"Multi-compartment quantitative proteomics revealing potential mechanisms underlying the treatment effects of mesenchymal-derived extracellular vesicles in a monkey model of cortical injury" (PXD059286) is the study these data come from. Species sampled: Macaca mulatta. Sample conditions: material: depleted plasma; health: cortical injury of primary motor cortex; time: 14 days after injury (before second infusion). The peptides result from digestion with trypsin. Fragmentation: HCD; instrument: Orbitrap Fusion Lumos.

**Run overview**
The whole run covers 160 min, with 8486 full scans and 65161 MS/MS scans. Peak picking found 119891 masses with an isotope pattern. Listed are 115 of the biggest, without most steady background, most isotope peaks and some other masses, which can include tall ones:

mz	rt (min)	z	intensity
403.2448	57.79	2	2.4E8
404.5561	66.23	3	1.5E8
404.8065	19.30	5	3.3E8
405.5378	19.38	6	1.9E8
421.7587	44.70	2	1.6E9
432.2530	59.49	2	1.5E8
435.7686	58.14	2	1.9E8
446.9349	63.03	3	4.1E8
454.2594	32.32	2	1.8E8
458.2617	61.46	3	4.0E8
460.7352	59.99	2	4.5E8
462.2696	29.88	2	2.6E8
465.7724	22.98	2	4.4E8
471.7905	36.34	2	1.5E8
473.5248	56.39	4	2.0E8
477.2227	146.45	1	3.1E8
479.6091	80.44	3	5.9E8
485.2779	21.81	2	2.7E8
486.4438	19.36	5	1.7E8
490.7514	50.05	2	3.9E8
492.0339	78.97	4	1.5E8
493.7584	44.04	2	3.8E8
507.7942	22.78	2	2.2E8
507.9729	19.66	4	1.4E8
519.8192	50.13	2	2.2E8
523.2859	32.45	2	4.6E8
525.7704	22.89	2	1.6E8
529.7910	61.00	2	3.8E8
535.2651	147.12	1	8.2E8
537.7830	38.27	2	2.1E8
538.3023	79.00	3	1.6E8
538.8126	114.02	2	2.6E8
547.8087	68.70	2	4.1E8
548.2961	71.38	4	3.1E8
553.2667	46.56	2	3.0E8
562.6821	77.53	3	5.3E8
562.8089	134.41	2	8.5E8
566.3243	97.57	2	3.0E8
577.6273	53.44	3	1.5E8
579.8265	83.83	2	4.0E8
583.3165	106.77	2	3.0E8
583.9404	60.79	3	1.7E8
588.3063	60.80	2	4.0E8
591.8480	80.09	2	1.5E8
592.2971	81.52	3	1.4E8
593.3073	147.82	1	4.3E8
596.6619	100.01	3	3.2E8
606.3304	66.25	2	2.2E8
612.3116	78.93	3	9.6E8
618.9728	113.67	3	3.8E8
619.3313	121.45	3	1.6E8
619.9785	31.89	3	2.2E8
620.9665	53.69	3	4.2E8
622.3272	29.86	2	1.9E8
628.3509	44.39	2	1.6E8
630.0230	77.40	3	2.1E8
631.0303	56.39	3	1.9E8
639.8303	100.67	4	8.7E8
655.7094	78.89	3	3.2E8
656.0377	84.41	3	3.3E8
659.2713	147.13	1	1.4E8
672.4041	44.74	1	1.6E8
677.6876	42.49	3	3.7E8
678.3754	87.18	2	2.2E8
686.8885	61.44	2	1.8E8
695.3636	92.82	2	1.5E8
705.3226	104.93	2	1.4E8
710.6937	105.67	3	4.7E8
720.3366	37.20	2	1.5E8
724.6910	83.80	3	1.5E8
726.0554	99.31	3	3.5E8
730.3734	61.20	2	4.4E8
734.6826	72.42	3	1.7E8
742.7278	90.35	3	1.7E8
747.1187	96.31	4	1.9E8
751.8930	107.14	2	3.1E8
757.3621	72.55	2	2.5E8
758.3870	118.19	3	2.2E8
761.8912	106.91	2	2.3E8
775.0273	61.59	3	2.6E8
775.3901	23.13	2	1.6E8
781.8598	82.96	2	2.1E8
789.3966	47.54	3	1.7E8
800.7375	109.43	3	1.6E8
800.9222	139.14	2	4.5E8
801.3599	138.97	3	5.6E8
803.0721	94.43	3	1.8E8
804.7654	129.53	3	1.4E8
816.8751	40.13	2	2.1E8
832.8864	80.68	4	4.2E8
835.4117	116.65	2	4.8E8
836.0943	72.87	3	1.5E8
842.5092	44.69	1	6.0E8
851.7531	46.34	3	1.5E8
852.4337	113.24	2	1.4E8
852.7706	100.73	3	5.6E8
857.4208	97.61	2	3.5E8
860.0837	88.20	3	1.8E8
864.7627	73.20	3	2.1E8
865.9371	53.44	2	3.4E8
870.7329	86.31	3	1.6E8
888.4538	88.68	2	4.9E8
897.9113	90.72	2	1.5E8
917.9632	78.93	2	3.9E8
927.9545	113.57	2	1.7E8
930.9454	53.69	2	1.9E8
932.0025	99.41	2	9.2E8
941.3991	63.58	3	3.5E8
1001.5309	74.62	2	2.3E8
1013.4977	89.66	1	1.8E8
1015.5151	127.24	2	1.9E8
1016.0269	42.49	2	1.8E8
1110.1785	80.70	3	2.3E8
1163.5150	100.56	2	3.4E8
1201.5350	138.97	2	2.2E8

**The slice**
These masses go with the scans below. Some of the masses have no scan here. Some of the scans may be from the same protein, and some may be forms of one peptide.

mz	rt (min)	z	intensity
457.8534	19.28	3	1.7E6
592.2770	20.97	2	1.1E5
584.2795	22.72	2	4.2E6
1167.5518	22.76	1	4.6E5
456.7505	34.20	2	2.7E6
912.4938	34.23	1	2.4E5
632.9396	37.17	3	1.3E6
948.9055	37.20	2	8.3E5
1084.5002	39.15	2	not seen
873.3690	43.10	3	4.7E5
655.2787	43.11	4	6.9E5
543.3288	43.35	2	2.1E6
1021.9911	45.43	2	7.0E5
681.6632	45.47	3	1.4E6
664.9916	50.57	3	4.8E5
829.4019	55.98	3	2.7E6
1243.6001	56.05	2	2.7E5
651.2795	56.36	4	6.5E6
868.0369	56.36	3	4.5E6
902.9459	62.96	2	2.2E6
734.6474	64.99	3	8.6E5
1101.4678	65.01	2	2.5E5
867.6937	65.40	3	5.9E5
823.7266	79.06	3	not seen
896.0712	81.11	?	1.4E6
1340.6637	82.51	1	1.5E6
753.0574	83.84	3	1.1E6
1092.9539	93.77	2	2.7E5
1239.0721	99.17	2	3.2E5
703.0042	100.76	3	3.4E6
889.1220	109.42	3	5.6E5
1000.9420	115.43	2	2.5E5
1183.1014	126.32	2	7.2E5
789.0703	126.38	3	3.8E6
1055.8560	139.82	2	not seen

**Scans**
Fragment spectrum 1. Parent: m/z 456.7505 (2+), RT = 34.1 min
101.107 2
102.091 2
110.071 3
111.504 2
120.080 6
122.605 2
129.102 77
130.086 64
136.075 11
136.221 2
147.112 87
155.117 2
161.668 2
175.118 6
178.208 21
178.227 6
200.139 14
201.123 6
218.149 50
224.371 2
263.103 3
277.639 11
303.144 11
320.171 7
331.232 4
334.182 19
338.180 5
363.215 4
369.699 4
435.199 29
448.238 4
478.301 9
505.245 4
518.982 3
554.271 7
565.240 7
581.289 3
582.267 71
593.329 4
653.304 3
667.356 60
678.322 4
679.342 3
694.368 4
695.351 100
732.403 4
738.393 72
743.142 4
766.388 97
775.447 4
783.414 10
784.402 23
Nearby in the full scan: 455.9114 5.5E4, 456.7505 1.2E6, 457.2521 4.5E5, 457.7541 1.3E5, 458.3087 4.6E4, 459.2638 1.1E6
Peak identities: 101.107 -> K immonium | 120.080 -> F immonium | 129.102 -> y1-H2O | 130.086 -> y1-NH3 | 136.075 -> Y immonium | 147.112 -> y1 | 200.139 -> y2-H2O | 201.123 -> y2-NH3 | 218.149 -> y2 | 263.103 -> int(DF) | 303.144 -> b2-NH3 | 320.171 -> b2 | 331.232 -> y3 | 435.199 -> b3 | 448.238 -> precursor-NH3++ | 478.301 -> y4 | 554.271 -> a4 | 565.240 -> b4-NH3 | 582.267 -> b4 | 593.329 -> y5 | 667.356 -> a5 | 678.322 -> b5-NH3 | 695.351 -> b5 | 732.403 -> y6-NH3 | 738.393 -> a6 | 766.388 -> b6
Matches:
- YRDFLAK (very strong, 99%)
Source protein: Angiogenin (ANG, Q8WN63)

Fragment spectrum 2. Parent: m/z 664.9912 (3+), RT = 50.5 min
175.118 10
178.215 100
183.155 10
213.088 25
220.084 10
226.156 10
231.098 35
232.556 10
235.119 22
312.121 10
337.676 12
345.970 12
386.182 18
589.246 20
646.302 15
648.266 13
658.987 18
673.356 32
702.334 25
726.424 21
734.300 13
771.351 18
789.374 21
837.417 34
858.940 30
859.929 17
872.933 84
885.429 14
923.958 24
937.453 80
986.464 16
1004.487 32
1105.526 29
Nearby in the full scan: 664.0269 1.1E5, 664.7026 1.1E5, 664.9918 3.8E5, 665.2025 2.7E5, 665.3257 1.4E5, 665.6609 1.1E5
Peak identities: 231.098 -> y2-H2O | 386.182 -> b7-H2O++ | 589.246 -> b5 | 648.266 -> y6 | 658.987 -> precursor-H2O+++ | 673.356 -> b12++ | 702.334 -> b6 | 771.351 -> b7-H2O | 789.374 -> b7 | 837.417 -> b15++ | 872.933 -> b16++ | 937.453 -> b17++ | 986.464 -> y9-H2O | 1004.487 -> y9 | 1105.526 -> y10
Matches:
- C[Carbamidomethyl]RGQSISVTSIRPC[Carbamidomethyl]AAET (very strong, 99%)
Source protein: Complement component C7 (C7, A0A1D5Q0A8)

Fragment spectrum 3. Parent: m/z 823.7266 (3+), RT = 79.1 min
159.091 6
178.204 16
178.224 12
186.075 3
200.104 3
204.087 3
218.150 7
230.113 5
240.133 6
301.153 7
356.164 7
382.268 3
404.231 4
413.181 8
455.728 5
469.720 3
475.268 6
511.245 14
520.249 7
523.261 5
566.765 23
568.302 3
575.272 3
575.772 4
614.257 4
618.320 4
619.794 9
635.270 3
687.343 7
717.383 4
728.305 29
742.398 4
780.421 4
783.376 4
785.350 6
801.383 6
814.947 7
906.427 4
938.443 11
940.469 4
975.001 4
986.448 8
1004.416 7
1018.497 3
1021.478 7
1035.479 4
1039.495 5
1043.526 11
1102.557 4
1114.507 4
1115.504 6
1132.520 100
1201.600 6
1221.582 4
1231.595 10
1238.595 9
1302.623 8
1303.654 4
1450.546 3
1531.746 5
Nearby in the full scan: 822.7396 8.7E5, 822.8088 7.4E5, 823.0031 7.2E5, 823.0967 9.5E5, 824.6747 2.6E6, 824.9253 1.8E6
Peak identities: 159.091 -> W immonium | 200.104 -> int(QA) | 230.113 -> int(TQ) | 240.133 -> int(Q[Ammonia-loss]K) | 301.153 -> y4-NH3++ | 413.181 -> b7++ | 469.720 -> b8++ | 511.245 -> b9-H2O++ | 520.249 -> b9++ | 566.765 -> y8++ | 575.272 -> b10-H2O++ | 575.772 -> b10-NH3++ | 614.257 -> b5 | 619.794 -> b11++ | 728.305 -> b6 | 906.427 -> y6 | 938.443 -> b8 | 1021.478 -> b9-H2O | 1035.479 -> y7 | 1039.495 -> b9 | 1114.507 -> y8-H2O | 1115.504 -> y8-NH3 | 1132.520 -> y8 | 1231.595 -> y9 | 1238.595 -> b11 | 1302.623 -> y10 | 1531.746 -> y12
Matches:
- C[Carbamidomethyl]VQ[Ammonia-loss]KDNPLTQAVPEC[Carbamidomethyl]QRWEK (weak, 45%)
- C[Carbamidomethyl]VQKDN[Ammonia-loss]PLTQAVPEC[Carbamidomethyl]QRWEK (very weak, 25%)
- something unlisted (very weak, 30%)
Source protein: Complement component C7 (C7, A0A1D5Q0A8), if the peptide is right

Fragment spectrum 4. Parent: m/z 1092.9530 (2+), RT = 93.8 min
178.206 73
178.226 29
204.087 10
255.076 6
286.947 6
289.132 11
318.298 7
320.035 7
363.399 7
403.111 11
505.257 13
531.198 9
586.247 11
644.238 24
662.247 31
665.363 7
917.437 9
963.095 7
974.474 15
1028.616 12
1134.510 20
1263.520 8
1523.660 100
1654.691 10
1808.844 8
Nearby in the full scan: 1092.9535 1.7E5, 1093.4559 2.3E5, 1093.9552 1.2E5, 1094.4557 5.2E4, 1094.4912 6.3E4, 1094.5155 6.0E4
Peak identities: 289.132 -> int(C[Carbamidomethyl]K) | 403.111 -> b3 | 505.257 -> y4 | 531.198 -> b4 | 644.238 -> b5-H2O | 662.247 -> b5 | 917.437 -> y8 | 974.474 -> y9 | 1134.510 -> y10 | 1523.660 -> y13 | 1654.691 -> y14
Matches:
- C[Pyro-carbamidomethyl]VC[Carbamidomethyl]KMPYEC[Carbamidomethyl]GPSLDVC[Carbamidomethyl]AR (weak, 40%)
- something unlisted (weak, 60%)
Source protein: Complement component C7 (C7, A0A1D5Q0A8), if the peptide is right

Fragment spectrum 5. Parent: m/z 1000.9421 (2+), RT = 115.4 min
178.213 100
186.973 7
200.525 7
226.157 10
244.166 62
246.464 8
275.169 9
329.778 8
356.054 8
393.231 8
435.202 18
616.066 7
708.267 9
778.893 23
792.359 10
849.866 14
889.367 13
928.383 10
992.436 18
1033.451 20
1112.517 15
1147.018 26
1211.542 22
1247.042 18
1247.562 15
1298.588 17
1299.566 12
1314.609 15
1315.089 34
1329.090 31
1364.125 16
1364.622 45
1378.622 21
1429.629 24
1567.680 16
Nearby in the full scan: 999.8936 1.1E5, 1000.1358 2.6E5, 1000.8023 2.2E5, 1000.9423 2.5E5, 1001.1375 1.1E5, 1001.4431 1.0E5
Peak identities: 275.169 -> y2 | 435.202 -> y3 | 778.893 -> y12++ | 889.367 -> y7 | 992.436 -> precursor-NH3++ | 1112.517 -> b9 | 1298.588 -> b11 | 1429.629 -> b12
Matches:
- C[Pyro-carbamidomethyl]GEDLRWLVGEMHC[Carbamidomethyl]QK (very weak, 35%)
- something unlisted (moderate, 65%)
Source protein: Complement component C7 (C7, A0A1D5Q0A8), if the peptide is right

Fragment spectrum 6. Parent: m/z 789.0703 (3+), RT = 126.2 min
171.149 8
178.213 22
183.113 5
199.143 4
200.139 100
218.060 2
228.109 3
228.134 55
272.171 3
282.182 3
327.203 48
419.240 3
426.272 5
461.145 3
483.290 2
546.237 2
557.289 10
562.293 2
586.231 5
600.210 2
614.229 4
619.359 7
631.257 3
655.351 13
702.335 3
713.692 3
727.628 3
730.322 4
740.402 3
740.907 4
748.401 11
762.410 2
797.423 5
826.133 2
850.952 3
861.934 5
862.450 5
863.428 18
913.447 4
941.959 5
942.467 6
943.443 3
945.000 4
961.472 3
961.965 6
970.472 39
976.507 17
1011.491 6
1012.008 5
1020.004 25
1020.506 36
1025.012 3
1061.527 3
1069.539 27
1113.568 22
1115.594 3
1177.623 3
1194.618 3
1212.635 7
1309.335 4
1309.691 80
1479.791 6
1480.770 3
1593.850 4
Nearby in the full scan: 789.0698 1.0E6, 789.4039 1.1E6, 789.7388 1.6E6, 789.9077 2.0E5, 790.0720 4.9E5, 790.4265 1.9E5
Peak identities: 171.149 -> int(VV-CO) | 199.143 -> int(VV) | 200.139 -> a2 | 218.060 -> int(GC[Carbamidomethyl]) | 228.134 -> b2 | 272.171 -> y2 | 327.203 -> b3 | 419.240 -> y3 | 426.272 -> b4 | 461.145 -> int(GC[Carbamidomethyl]EN) | 483.290 -> b5 | 557.289 -> y9++ | 619.359 -> y5 | 655.351 -> y11++ | 740.402 -> y13++ | 740.907 -> y13++ iso1 | 748.401 -> y6 | 797.423 -> y14++ | 861.934 -> y15++ | 863.428 -> y7 | 941.959 -> y16++ | 942.467 -> y16++ iso1 | 961.472 -> y17-H2O++ | 961.965 -> y17-NH3++ | 970.472 -> y17++ | 976.507 -> y8 | 1011.491 -> y18-NH3++ | 1020.004 -> y18++ | 1020.506 -> y18++ iso1 | 1069.539 -> y19++ | 1113.568 -> y9 | 1194.618 -> y10-H2O | 1212.635 -> y10 | 1309.691 -> y11 | 1479.791 -> y13 | 1593.850 -> y14
Matches:
- NIVVGC[Carbamidomethyl]ENGLPVHLDESIFRP (very strong, 99%)
Source protein: Angiogenin (ANG, Q8WN63)

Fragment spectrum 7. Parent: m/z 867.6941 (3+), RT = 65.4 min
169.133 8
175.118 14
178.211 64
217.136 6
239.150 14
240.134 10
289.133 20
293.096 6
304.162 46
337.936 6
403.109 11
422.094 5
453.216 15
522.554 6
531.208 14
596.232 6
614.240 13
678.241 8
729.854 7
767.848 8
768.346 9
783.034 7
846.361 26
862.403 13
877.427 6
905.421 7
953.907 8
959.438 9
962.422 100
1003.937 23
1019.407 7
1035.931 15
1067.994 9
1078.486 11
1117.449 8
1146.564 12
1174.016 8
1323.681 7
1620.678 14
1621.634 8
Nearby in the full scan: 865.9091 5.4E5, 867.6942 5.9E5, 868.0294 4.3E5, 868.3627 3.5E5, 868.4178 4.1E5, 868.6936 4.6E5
Peak identities: 175.118 -> y1 | 289.133 -> int(C[Carbamidomethyl]K) | 304.162 -> y2 | 403.109 -> b3 | 453.216 -> y7++ | 531.208 -> b4 | 614.240 -> b5-CH4SO | 678.241 -> b5 | 767.848 -> y13++ | 768.346 -> y13++ iso1 | 846.361 -> precursor-CH4SO+++ | 905.421 -> y7 | 953.907 -> y16-NH3++ | 962.422 -> y16++ | 1003.937 -> y17-CH4SO++ | 1035.931 -> y17++
Matches:
- C[Pyro-carbamidomethyl]VC[Carbamidomethyl]KM[Oxidation]PYEC[Carbamidomethyl]GPSLDVC[Carbamidomethyl]ARDER (weak, 40%)
- something unlisted (weak, 60%)
Source protein: Complement component C7 (C7, A0A1D5Q0A8), if the peptide is right

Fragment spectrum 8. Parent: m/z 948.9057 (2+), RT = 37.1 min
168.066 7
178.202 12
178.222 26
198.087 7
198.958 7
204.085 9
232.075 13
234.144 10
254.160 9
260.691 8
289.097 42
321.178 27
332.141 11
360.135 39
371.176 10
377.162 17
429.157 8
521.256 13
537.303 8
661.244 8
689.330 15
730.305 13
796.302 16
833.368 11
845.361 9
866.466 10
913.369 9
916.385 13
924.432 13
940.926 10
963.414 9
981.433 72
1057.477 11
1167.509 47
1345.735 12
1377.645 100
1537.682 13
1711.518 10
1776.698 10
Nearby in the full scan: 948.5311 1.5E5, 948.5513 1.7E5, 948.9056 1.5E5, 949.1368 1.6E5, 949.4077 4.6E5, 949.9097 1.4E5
Peak identities: 232.075 -> b2 | 234.144 -> y2 | 289.097 -> b3 | 321.178 -> y3 | 332.141 -> a4 | 360.135 -> b4 | 371.176 -> int(C[Carbamidomethyl]PL) | 521.256 -> y5 | 689.330 -> y12++ | 730.305 -> b7 | 796.302 -> y7 | 833.368 -> y15++ | 916.385 -> b8 | 963.414 -> y9-H2O | 981.433 -> y9 | 1167.509 -> y10 | 1377.645 -> y12 | 1537.682 -> y13
Matches:
- AC[Carbamidomethyl]GAC[Carbamidomethyl]PLWGKC[Carbamidomethyl]DAESSK (very strong, 99%)
Source protein: Complement component C7 (C7, A0A1D5Q0A8)

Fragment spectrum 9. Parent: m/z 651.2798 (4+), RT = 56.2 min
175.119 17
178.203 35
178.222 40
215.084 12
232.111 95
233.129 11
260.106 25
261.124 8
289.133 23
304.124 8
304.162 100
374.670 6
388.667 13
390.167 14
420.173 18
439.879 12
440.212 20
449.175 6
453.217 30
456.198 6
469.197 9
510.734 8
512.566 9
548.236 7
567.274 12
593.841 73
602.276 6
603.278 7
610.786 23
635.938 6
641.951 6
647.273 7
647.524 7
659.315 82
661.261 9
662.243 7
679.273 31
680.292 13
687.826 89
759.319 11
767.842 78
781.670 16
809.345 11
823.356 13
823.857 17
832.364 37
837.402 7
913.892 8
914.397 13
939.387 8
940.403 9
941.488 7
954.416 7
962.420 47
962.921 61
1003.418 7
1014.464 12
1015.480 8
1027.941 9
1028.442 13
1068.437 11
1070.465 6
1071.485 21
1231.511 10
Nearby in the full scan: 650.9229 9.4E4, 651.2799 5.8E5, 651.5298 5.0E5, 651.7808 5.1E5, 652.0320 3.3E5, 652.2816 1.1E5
Peak identities: 175.119 -> y1 | 232.111 -> a2 | 233.129 -> int(PY-CO) | 260.106 -> b2 | 261.124 -> int(PY) | 289.133 -> int(C[Carbamidomethyl]K) | 304.162 -> y2 | 388.667 -> b6++ | 390.167 -> int(PYE) | 420.173 -> int(C[Carbamidomethyl]KM) | 439.879 -> y11+++ | 453.217 -> y7++ | 510.734 -> y8++ | 548.236 -> b4 | 567.274 -> y9++ | 602.276 -> y10-NH3++ | 610.786 -> y10++ | 641.951 -> y16+++ | 659.315 -> y11++ | 661.261 -> b5-H2O | 662.243 -> b5-NH3 | 679.273 -> b5 | 687.826 -> y12++ | 767.842 -> y13++ | 781.670 -> y19+++ | 823.356 -> y14-H2O++ | 823.857 -> y14-NH3++ | 832.364 -> y14++ | 913.892 -> y15++ | 914.397 -> y15++ iso1 | 939.387 -> b7 | 962.420 -> y16++ | 962.921 -> y16++ iso1 | 1003.418 -> y8-NH3 | 1027.941 -> y17++ | 1028.442 -> y17++ iso1 | 1068.437 -> b8
Matches:
- C[Carbamidomethyl]VC[Carbamidomethyl]KMPYEC[Carbamidomethyl]GPSLDVC[Carbamidomethyl]ARDER (very strong, 99%)
Source protein: Complement component C7 (C7, A0A1D5Q0A8)

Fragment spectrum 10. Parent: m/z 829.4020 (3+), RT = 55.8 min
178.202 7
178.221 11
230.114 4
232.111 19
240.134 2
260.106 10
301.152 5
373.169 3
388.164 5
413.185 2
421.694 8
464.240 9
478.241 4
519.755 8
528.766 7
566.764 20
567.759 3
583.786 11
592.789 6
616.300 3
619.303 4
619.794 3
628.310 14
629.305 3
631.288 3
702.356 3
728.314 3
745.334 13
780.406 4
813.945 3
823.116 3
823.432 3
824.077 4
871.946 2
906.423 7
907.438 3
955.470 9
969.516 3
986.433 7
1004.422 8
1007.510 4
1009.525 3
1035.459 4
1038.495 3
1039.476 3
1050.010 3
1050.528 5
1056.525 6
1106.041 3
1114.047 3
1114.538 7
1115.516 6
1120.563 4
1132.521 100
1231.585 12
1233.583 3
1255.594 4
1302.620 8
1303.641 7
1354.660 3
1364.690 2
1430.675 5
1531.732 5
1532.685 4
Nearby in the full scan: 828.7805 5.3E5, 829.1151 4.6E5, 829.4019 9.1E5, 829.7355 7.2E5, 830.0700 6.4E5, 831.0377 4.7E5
Peak identities: 230.114 -> int(TQ) | 232.111 -> a2 | 260.106 -> b2 | 301.152 -> int(TQA) | 373.169 -> b6++ | 388.164 -> b3 | 413.185 -> b7-NH3++ | 421.694 -> b7++ | 478.241 -> b8++ | 519.755 -> b9-H2O++ | 528.766 -> b9++ | 566.764 -> y8++ | 583.786 -> b10-H2O++ | 592.789 -> b10++ | 616.300 -> y9++ | 619.303 -> b11-H2O++ | 619.794 -> b11-NH3++ | 628.310 -> b11++ | 631.288 -> b5 | 728.314 -> b6-NH3 | 745.334 -> b6 | 906.423 -> y6 | 955.470 -> b8 | 1035.459 -> y7 | 1038.495 -> b9-H2O | 1039.476 -> b9-NH3 | 1050.010 -> y17++ | 1056.525 -> b9 | 1106.041 -> b18++ | 1114.047 -> y18++ | 1115.516 -> y8-NH3 | 1132.521 -> y8 | 1231.585 -> y9 | 1255.594 -> b11 | 1302.620 -> y10 | 1354.660 -> b12 | 1430.675 -> y11 | 1531.732 -> y12
Matches:
- C[Carbamidomethyl]VQKDNPLTQAVPEC[Carbamidomethyl]QRWEK (very strong, 99%)
Source protein: Complement component C7 (C7, A0A1D5Q0A8)

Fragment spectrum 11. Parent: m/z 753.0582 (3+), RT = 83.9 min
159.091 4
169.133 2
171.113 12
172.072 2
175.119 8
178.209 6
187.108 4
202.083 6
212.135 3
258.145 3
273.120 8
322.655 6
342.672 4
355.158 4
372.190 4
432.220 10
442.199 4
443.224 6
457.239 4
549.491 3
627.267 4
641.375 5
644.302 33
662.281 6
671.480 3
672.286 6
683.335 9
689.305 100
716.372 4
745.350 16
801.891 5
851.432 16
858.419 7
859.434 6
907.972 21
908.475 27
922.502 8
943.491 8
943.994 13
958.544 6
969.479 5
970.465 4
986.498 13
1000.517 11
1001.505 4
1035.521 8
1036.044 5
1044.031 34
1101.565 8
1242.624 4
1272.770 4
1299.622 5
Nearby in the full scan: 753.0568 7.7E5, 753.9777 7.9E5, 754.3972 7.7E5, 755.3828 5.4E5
Peak identities: 171.113 -> b2 | 175.119 -> y1 | 187.108 -> int(VS) | 202.083 -> int(SN) | 258.145 -> b3 | 273.120 -> int(SNA) | 322.655 -> y5++ | 355.158 -> b4-NH3 | 372.190 -> b4 | 432.220 -> y3 | 443.224 -> b5 | 627.267 -> y5-NH3 | 644.302 -> y5 | 745.350 -> y6 | 801.891 -> y13++ | 851.432 -> y14++ | 858.419 -> y7 | 907.972 -> y15++ | 908.475 -> y15++ iso1 | 943.491 -> y16++ | 943.994 -> y16++ iso1 | 958.544 -> b9 | 969.479 -> y8-NH3 | 986.498 -> y8 | 1000.517 -> y17++ | 1035.521 -> y18-NH3++ | 1044.031 -> y18++ | 1299.622 -> y11
Matches:
- AVSNAIVRFPTDQLTPDQER (very strong, 99%)
Source protein: Myeloperoxidase (EGK_08577, G7NHS0)

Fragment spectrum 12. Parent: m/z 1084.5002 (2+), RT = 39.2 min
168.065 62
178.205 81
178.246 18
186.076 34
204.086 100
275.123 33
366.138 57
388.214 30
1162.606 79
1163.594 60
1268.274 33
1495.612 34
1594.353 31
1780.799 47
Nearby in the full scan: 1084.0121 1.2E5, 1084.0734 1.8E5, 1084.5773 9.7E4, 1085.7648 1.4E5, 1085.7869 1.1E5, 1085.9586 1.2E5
Peak identities: 275.123 -> b2 | 388.214 -> b3 | 1495.612 -> y14 | 1780.799 -> y17
Matches:
- HHITAIC[Carbamidomethyl]GDENGSPYGGNLR (weak, 60%)
- something unlisted (weak, 40%)
Source protein: Angiogenin (ANG, Q8WN63), if the peptide is right

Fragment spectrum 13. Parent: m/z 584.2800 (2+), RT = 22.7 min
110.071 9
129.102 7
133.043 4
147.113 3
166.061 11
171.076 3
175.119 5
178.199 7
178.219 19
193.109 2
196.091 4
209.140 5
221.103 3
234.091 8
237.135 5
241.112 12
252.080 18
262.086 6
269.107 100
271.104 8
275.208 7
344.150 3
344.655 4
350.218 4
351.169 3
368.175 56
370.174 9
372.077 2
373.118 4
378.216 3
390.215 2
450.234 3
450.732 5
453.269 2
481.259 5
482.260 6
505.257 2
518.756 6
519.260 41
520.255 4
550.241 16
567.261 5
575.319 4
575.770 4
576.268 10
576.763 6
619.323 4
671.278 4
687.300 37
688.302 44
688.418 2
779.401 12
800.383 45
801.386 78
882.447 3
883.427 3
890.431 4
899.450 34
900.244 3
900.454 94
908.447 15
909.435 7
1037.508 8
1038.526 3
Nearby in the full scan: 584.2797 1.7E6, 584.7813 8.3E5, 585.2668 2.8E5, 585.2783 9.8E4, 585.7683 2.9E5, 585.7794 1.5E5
Peak identities: 110.071 -> H immonium | 133.043 -> C(cam) immonium | 175.119 -> y1 | 241.112 -> a2 | 269.107 -> b2 | 344.150 -> y5++ | 350.218 -> int(HVL) | 368.175 -> b3 | 450.234 -> y7++ | 481.259 -> b4 | 518.756 -> y8++ | 550.241 -> y4 | 575.770 -> precursor-NH3++ | 687.300 -> y5 | 800.383 -> y6 | 899.450 -> y7
Matches:
- MHVLHC[Carbamidomethyl]QSR (very strong, 99%)
Source protein: Complement component C7 (C7, A0A1D5Q0A8)

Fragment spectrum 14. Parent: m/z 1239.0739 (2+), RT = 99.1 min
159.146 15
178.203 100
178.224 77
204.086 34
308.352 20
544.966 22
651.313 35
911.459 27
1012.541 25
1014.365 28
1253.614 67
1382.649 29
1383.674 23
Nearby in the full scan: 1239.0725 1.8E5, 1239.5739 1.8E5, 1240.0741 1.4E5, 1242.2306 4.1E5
Peak identities: 651.313 -> y6 | 911.459 -> y8 | 1253.614 -> y12 | 1382.649 -> y13
Matches:
- VTVSC[Carbamidomethyl]SGGM[Oxidation]SLEGPSTFLC[Carbamidomethyl]GSSLK (weak, 60%)
- something unlisted (weak, 40%)
Source protein: Complement component C7 (C7, A0A1D5Q0A8), if the peptide is right

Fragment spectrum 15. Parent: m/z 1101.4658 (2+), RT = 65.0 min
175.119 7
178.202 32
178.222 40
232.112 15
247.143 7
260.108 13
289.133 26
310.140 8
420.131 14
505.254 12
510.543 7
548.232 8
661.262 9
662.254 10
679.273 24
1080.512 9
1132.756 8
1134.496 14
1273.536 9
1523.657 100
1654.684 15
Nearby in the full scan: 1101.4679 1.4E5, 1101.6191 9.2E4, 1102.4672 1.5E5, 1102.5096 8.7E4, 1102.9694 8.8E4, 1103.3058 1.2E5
Against scan 9, the neutral mass is about 400.17 Da lighter. The peaks in common include scan 9's b2, b4, b5 and y1.
Peak identities: 175.119 -> y1 | 232.112 -> a2 | 260.108 -> b2 | 289.133 -> int(C[Carbamidomethyl]K) | 420.131 -> b3 | 505.254 -> y4 | 548.232 -> b4 | 661.262 -> b5-H2O | 662.254 -> b5-NH3 | 679.273 -> b5 | 1134.496 -> y10 | 1523.657 -> y13 | 1654.684 -> y14
Matches:
- C[Carbamidomethyl]VC[Carbamidomethyl]KMPYEC[Carbamidomethyl]GPSLDVC[Carbamidomethyl]AR (strong, 90%)
Source protein: Complement component C7 (C7, A0A1D5Q0A8)

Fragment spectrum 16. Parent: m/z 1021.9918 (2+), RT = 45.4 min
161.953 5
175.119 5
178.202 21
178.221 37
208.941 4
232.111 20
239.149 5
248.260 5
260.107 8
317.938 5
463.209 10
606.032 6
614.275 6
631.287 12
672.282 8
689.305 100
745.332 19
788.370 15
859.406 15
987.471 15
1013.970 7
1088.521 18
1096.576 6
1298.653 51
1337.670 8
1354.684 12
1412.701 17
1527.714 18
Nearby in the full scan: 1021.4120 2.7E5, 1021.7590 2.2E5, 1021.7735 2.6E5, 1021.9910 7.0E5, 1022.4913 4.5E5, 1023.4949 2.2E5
Compared with scan 10, this peptide measures about 443.22 Da lighter. Shared peaks include that scan's b2, b5, b6 and b12. Moved by the same mass: that scan's y6 to 463.209 (y3 here), y8 to 689.305 (y5 here), y9 to 788.370 (y6 here), y10 to 859.406 (y7 here), y11 to 987.471 (y8 here).
Peak identities: 175.119 -> y1 | 232.111 -> a2 | 260.107 -> b2 | 463.209 -> y3 | 631.287 -> b5 | 672.282 -> y5-NH3 | 689.305 -> y5 | 745.332 -> b6 | 788.370 -> y6 | 859.406 -> y7 | 987.471 -> y8 | 1088.521 -> y9 | 1298.653 -> y11 | 1337.670 -> b12-NH3 | 1354.684 -> b12 | 1412.701 -> y12 | 1527.714 -> y13
Matches:
- C[Carbamidomethyl]VQKDNPLTQAVPEC[Carbamidomethyl]QR (very strong, 99%)
Source protein: Complement component C7 (C7, A0A1D5Q0A8)

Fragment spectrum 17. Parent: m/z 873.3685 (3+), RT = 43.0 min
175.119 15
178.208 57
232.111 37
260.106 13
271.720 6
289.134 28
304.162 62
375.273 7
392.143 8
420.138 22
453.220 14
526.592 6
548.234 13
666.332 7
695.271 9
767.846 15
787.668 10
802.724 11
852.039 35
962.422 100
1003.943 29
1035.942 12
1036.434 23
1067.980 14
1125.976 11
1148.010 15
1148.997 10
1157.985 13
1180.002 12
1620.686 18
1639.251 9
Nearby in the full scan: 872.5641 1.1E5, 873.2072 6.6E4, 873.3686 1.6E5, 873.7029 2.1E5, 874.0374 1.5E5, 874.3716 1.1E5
Relative to scan 9, the neutral mass is about 15.99 Da heavier. The peaks in common include scan 9's b2, b4, y1, y2, y7++, y13++ and y16++. Moved by the same mass, divided by the ion's charge: scan 9's b5 to 695.271, y17++ to 1035.942.
Peak identities: 175.119 -> y1 | 232.111 -> a2 | 260.106 -> b2 | 289.134 -> int(C[Carbamidomethyl]K) | 304.162 -> y2 | 392.143 -> a3 | 420.138 -> b3 | 453.220 -> y7++ | 548.234 -> b4 | 695.271 -> b5 | 767.846 -> y13++ | 852.039 -> precursor-CH4SO+++ | 962.422 -> y16++ | 1003.943 -> y17-CH4SO++ | 1035.942 -> y17++ | 1148.010 -> y19-CH4SO++ | 1157.985 -> b19++ | 1180.002 -> y19++
Matches:
- C[Carbamidomethyl]VC[Carbamidomethyl]KM[Oxidation]PYEC[Carbamidomethyl]GPSLDVC[Carbamidomethyl]ARDER (strong, 90%)
Source protein: Complement component C7 (C7, A0A1D5Q0A8)

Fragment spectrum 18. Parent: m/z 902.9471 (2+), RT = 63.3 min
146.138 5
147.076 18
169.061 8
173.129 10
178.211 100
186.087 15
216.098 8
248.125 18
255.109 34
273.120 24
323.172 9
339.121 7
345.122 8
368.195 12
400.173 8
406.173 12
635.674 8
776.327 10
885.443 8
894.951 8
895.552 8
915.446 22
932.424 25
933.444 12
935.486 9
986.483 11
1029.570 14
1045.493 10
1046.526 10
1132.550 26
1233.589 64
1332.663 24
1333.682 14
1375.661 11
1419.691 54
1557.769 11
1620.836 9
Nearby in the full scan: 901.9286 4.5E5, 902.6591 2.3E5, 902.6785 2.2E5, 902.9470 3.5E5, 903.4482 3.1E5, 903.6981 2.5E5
Peak identities: 147.076 -> y1 | 169.061 -> b2-NH3 | 186.087 -> b2 | 216.098 -> int(QS) | 248.125 -> y2 | 255.109 -> b3-H2O | 273.120 -> b3 | 368.195 -> b4-H2O | 776.327 -> y7 | 932.424 -> y8 | 1029.570 -> b10 | 1132.550 -> y10 | 1233.589 -> y11 | 1332.663 -> y12 | 1419.691 -> y13 | 1557.769 -> b15
Matches:
- GQSISVTSIRPC[Carbamidomethyl]AAETQ (very strong, 99%)
Source protein: Complement component C7 (C7, A0A1D5Q0A8)

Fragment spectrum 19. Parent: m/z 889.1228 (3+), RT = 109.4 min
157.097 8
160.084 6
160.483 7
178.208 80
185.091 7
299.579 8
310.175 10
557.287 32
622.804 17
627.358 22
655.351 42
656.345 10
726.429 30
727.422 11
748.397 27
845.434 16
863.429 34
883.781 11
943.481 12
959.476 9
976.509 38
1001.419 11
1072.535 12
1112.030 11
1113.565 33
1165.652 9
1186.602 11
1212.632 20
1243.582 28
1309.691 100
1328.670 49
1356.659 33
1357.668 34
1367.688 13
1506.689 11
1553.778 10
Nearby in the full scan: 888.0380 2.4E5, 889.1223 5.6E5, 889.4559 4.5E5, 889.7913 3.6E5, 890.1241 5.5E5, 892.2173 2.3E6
Relative to scan 6, this peptide measures about 300.16 Da heavier. The peaks in common include scan 6's y6, y7, y8, y9, y9++, y10, y11 and y11++. Moved by the same mass: that scan's b3 to 627.358 (b6 here), b4 to 726.429 (b7 here).
Peak identities: 157.097 -> int(VG) | 557.287 -> y9++ | 627.358 -> b6 | 655.351 -> y11++ | 726.429 -> b7 | 748.397 -> y6 | 845.434 -> b16++ | 863.429 -> y7 | 943.481 -> b9 | 959.476 -> b18++ | 976.509 -> y8 | 1072.535 -> b10 | 1113.565 -> y9 | 1212.632 -> y10 | 1243.582 -> b12 | 1309.691 -> y11 | 1328.670 -> a13 | 1356.659 -> b13 | 1357.668 -> b13 iso1
Matches:
- GSRNIVVGC[Carbamidomethyl]ENGLPVHLDESIFRP (strong, 90%)
Source protein: Angiogenin (ANG, Q8WN63)

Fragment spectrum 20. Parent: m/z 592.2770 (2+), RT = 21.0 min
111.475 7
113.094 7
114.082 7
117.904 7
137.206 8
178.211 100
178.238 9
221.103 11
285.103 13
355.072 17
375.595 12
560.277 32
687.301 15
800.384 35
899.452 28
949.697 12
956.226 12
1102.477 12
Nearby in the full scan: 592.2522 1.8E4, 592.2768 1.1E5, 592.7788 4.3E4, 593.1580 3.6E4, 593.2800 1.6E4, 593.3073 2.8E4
Against scan 13, the neutral mass is about 15.99 Da heavier. Shared peaks include that scan's y5, y6 and y7. Moved by the same mass: scan 13's b2 to 285.103.
Peak identities: 221.103 -> b2-CH4SO | 285.103 -> b2 | 560.277 -> precursor-CH4SO++ | 687.301 -> y5 | 800.384 -> y6 | 899.452 -> y7
Matches:
- M[Oxidation]HVLHC[Carbamidomethyl]QSR (strong, 90%)
Source protein: Complement component C7 (C7, A0A1D5Q0A8)

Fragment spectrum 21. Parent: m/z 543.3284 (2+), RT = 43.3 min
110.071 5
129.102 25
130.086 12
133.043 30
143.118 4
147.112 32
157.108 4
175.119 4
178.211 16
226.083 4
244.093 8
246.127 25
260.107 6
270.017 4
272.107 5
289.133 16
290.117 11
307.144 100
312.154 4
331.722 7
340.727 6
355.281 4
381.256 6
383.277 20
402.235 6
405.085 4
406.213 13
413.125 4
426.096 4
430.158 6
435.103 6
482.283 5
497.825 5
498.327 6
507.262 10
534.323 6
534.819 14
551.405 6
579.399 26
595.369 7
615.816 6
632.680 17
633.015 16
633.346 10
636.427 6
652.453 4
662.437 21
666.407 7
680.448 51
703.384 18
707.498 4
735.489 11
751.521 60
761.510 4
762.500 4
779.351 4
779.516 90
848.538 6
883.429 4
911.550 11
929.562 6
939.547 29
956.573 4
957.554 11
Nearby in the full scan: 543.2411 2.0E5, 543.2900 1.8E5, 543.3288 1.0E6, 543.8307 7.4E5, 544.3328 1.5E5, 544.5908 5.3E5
Peak identities: 129.102 -> y1-H2O | 130.086 -> y1-NH3 | 133.043 -> C(cam) immonium | 147.112 -> y1 | 260.107 -> int(VC[Carbamidomethyl]) | 289.133 -> y2-H2O | 290.117 -> y2-NH3 | 307.144 -> y2 | 331.722 -> b6-H2O++ | 340.727 -> b6++ | 355.281 -> a3 | 381.256 -> b7-H2O++ | 383.277 -> b3 | 406.213 -> y3 | 507.262 -> y4 | 534.323 -> precursor-H2O++ | 534.819 -> precursor-NH3++ | 551.405 -> a5 | 579.399 -> b5 | 652.453 -> a6 | 662.437 -> b6-H2O | 680.448 -> b6 | 703.384 -> y6 | 751.521 -> a7 | 761.510 -> b7-H2O | 779.516 -> b7 | 911.550 -> a8 | 939.547 -> b8
Matches:
- RILPVTVC[Carbamidomethyl]K (very strong, 99%)
Source protein: Complement component C7 (C7, A0A1D5Q0A8)

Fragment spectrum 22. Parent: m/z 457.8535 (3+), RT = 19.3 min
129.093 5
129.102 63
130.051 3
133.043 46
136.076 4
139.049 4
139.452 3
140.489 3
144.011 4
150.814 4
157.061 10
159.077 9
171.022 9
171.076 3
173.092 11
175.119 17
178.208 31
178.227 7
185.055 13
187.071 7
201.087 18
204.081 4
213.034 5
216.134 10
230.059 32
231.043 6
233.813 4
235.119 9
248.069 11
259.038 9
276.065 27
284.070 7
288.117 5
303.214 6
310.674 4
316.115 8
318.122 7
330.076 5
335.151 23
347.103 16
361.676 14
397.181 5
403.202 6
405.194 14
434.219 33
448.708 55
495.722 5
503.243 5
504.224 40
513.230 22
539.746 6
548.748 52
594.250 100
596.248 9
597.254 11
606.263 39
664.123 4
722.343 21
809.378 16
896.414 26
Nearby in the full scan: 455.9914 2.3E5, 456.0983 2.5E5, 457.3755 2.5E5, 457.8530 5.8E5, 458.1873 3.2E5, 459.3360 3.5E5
Peak identities: 133.043 -> a1 | 159.077 -> int(DA-CO) | 173.092 -> int(AE-CO) | 175.119 -> y1 | 187.071 -> int(DA) | 201.087 -> int(AE) | 216.134 -> int(SK) | 248.069 -> a2 | 276.065 -> b2 | 288.117 -> int(AES) | 316.115 -> int(DAE) | 318.122 -> y2-NH3 | 335.151 -> y2 | 347.103 -> b3 | 361.676 -> y5++ | 405.194 -> y6++ | 434.219 -> y3 | 448.708 -> y7++ | 504.224 -> y8-H2O++ | 513.230 -> y8++ | 539.746 -> y9-H2O++ | 548.748 -> y9++ | 594.250 -> y4 | 597.254 -> y10-H2O++ | 606.263 -> y10++ | 722.343 -> y5 | 809.378 -> y6 | 896.414 -> y7
Matches:
- C[Carbamidomethyl]DAESSKC[Carbamidomethyl]VC[Carbamidomethyl]R (very strong, 99%)
Source protein: Complement component C7 (C7, A0A1D5Q0A8)

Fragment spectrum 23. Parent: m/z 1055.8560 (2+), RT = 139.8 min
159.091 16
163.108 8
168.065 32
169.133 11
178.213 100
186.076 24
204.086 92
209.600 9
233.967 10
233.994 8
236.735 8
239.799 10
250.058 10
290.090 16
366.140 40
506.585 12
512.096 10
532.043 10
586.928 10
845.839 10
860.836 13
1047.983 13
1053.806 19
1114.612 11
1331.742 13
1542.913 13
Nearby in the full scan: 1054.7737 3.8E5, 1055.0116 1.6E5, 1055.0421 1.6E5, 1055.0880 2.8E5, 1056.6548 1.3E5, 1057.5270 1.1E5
Peak identities: no assignments
Matches: no reliable match

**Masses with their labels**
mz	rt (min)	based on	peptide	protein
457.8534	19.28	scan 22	C[Carbamidomethyl]DAESSKC[Carbamidomethyl]VC[Carbamidomethyl]R	Complement component C7 (A0A1D5Q0A8)
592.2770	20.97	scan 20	M[Oxidation]HVLHC[Carbamidomethyl]QSR	Complement component C7 (A0A1D5Q0A8)
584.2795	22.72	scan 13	MHVLHC[Carbamidomethyl]QSR	Complement component C7 (A0A1D5Q0A8)
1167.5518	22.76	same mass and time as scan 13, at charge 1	MHVLHC[Carbamidomethyl]QSR	Complement component C7 (A0A1D5Q0A8)
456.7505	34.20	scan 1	YRDFLAK	ANG
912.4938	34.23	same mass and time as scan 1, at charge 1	YRDFLAK	ANG
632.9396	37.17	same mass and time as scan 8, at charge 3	AC[Carbamidomethyl]GAC[Carbamidomethyl]PLWGKC[Carbamidomethyl]DAESSK	Complement component C7 (A0A1D5Q0A8)
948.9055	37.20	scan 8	AC[Carbamidomethyl]GAC[Carbamidomethyl]PLWGKC[Carbamidomethyl]DAESSK	Complement component C7 (A0A1D5Q0A8)
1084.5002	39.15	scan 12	HHITAIC[Carbamidomethyl]GDENGSPYGGNLR (uncertain)	ANG, if the peptide is right
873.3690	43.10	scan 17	C[Carbamidomethyl]VC[Carbamidomethyl]KM[Oxidation]PYEC[Carbamidomethyl]GPSLDVC[Carbamidomethyl]ARDER	Complement component C7 (A0A1D5Q0A8)
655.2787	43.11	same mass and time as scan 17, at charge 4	C[Carbamidomethyl]VC[Carbamidomethyl]KM[Oxidation]PYEC[Carbamidomethyl]GPSLDVC[Carbamidomethyl]ARDER	Complement component C7 (A0A1D5Q0A8)
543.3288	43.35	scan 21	RILPVTVC[Carbamidomethyl]K	Complement component C7 (A0A1D5Q0A8)
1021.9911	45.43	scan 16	C[Carbamidomethyl]VQKDNPLTQAVPEC[Carbamidomethyl]QR	Complement component C7 (A0A1D5Q0A8)
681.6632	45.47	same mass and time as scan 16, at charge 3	C[Carbamidomethyl]VQKDNPLTQAVPEC[Carbamidomethyl]QR	Complement component C7 (A0A1D5Q0A8)
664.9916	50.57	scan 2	C[Carbamidomethyl]RGQSISVTSIRPC[Carbamidomethyl]AAET	Complement component C7 (A0A1D5Q0A8)
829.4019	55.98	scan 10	C[Carbamidomethyl]VQKDNPLTQAVPEC[Carbamidomethyl]QRWEK	Complement component C7 (A0A1D5Q0A8)
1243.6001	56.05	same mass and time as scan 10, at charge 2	C[Carbamidomethyl]VQKDNPLTQAVPEC[Carbamidomethyl]QRWEK	Complement component C7 (A0A1D5Q0A8)
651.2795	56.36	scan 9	C[Carbamidomethyl]VC[Carbamidomethyl]KMPYEC[Carbamidomethyl]GPSLDVC[Carbamidomethyl]ARDER	Complement component C7 (A0A1D5Q0A8)
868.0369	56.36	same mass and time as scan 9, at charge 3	C[Carbamidomethyl]VC[Carbamidomethyl]KMPYEC[Carbamidomethyl]GPSLDVC[Carbamidomethyl]ARDER	Complement component C7 (A0A1D5Q0A8)
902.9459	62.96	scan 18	GQSISVTSIRPC[Carbamidomethyl]AAETQ	Complement component C7 (A0A1D5Q0A8)
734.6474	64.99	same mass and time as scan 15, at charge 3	C[Carbamidomethyl]VC[Carbamidomethyl]KMPYEC[Carbamidomethyl]GPSLDVC[Carbamidomethyl]AR	Complement component C7 (A0A1D5Q0A8)
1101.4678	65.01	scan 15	C[Carbamidomethyl]VC[Carbamidomethyl]KMPYEC[Carbamidomethyl]GPSLDVC[Carbamidomethyl]AR	Complement component C7 (A0A1D5Q0A8)
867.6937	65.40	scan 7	C[Pyro-carbamidomethyl]VC[Carbamidomethyl]KM[Oxidation]PYEC[Carbamidomethyl]GPSLDVC[Carbamidomethyl]ARDER (only a guess)	Complement component C7 (A0A1D5Q0A8), if the peptide is right
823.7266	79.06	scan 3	C[Carbamidomethyl]VQ[Ammonia-loss]KDNPLTQAVPEC[Carbamidomethyl]QRWEK (only a guess)	Complement component C7 (A0A1D5Q0A8), if the peptide is right
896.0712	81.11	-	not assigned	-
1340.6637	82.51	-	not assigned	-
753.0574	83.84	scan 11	AVSNAIVRFPTDQLTPDQER	Myeloperoxidase (G7NHS0)
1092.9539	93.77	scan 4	C[Pyro-carbamidomethyl]VC[Carbamidomethyl]KMPYEC[Carbamidomethyl]GPSLDVC[Carbamidomethyl]AR (only a guess)	Complement component C7 (A0A1D5Q0A8), if the peptide is right
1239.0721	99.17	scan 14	VTVSC[Carbamidomethyl]SGGM[Oxidation]SLEGPSTFLC[Carbamidomethyl]GSSLK (uncertain)	Complement component C7 (A0A1D5Q0A8), if the peptide is right
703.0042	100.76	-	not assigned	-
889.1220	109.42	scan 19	GSRNIVVGC[Carbamidomethyl]ENGLPVHLDESIFRP	ANG
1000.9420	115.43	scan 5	C[Pyro-carbamidomethyl]GEDLRWLVGEMHC[Carbamidomethyl]QK (only a guess)	Complement component C7 (A0A1D5Q0A8), if the peptide is right
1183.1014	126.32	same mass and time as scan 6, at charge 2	NIVVGC[Carbamidomethyl]ENGLPVHLDESIFRP	ANG
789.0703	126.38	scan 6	NIVVGC[Carbamidomethyl]ENGLPVHLDESIFRP	ANG
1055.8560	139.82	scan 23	not assigned	-

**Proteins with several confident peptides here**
- Scans 1, 6 and 19: 3 peptides of Angiogenin (ANG, Q8WN63). These scans cover residues 30-36 and 123-146 of its 146 residues. Scan 12 may belong here too.
- Scans 2, 8, 9, 10, 13, 15, 16, 17, 18, 20, 21 and 22: 10 peptides of Complement component C7 (C7, A0A1D5Q0A8). These scans cover residues 700-719, 725-745, 748-765, 784-804 and 837-855 of its 855 residues. Scans 3, 4, 5, 7 and 14 may belong here too.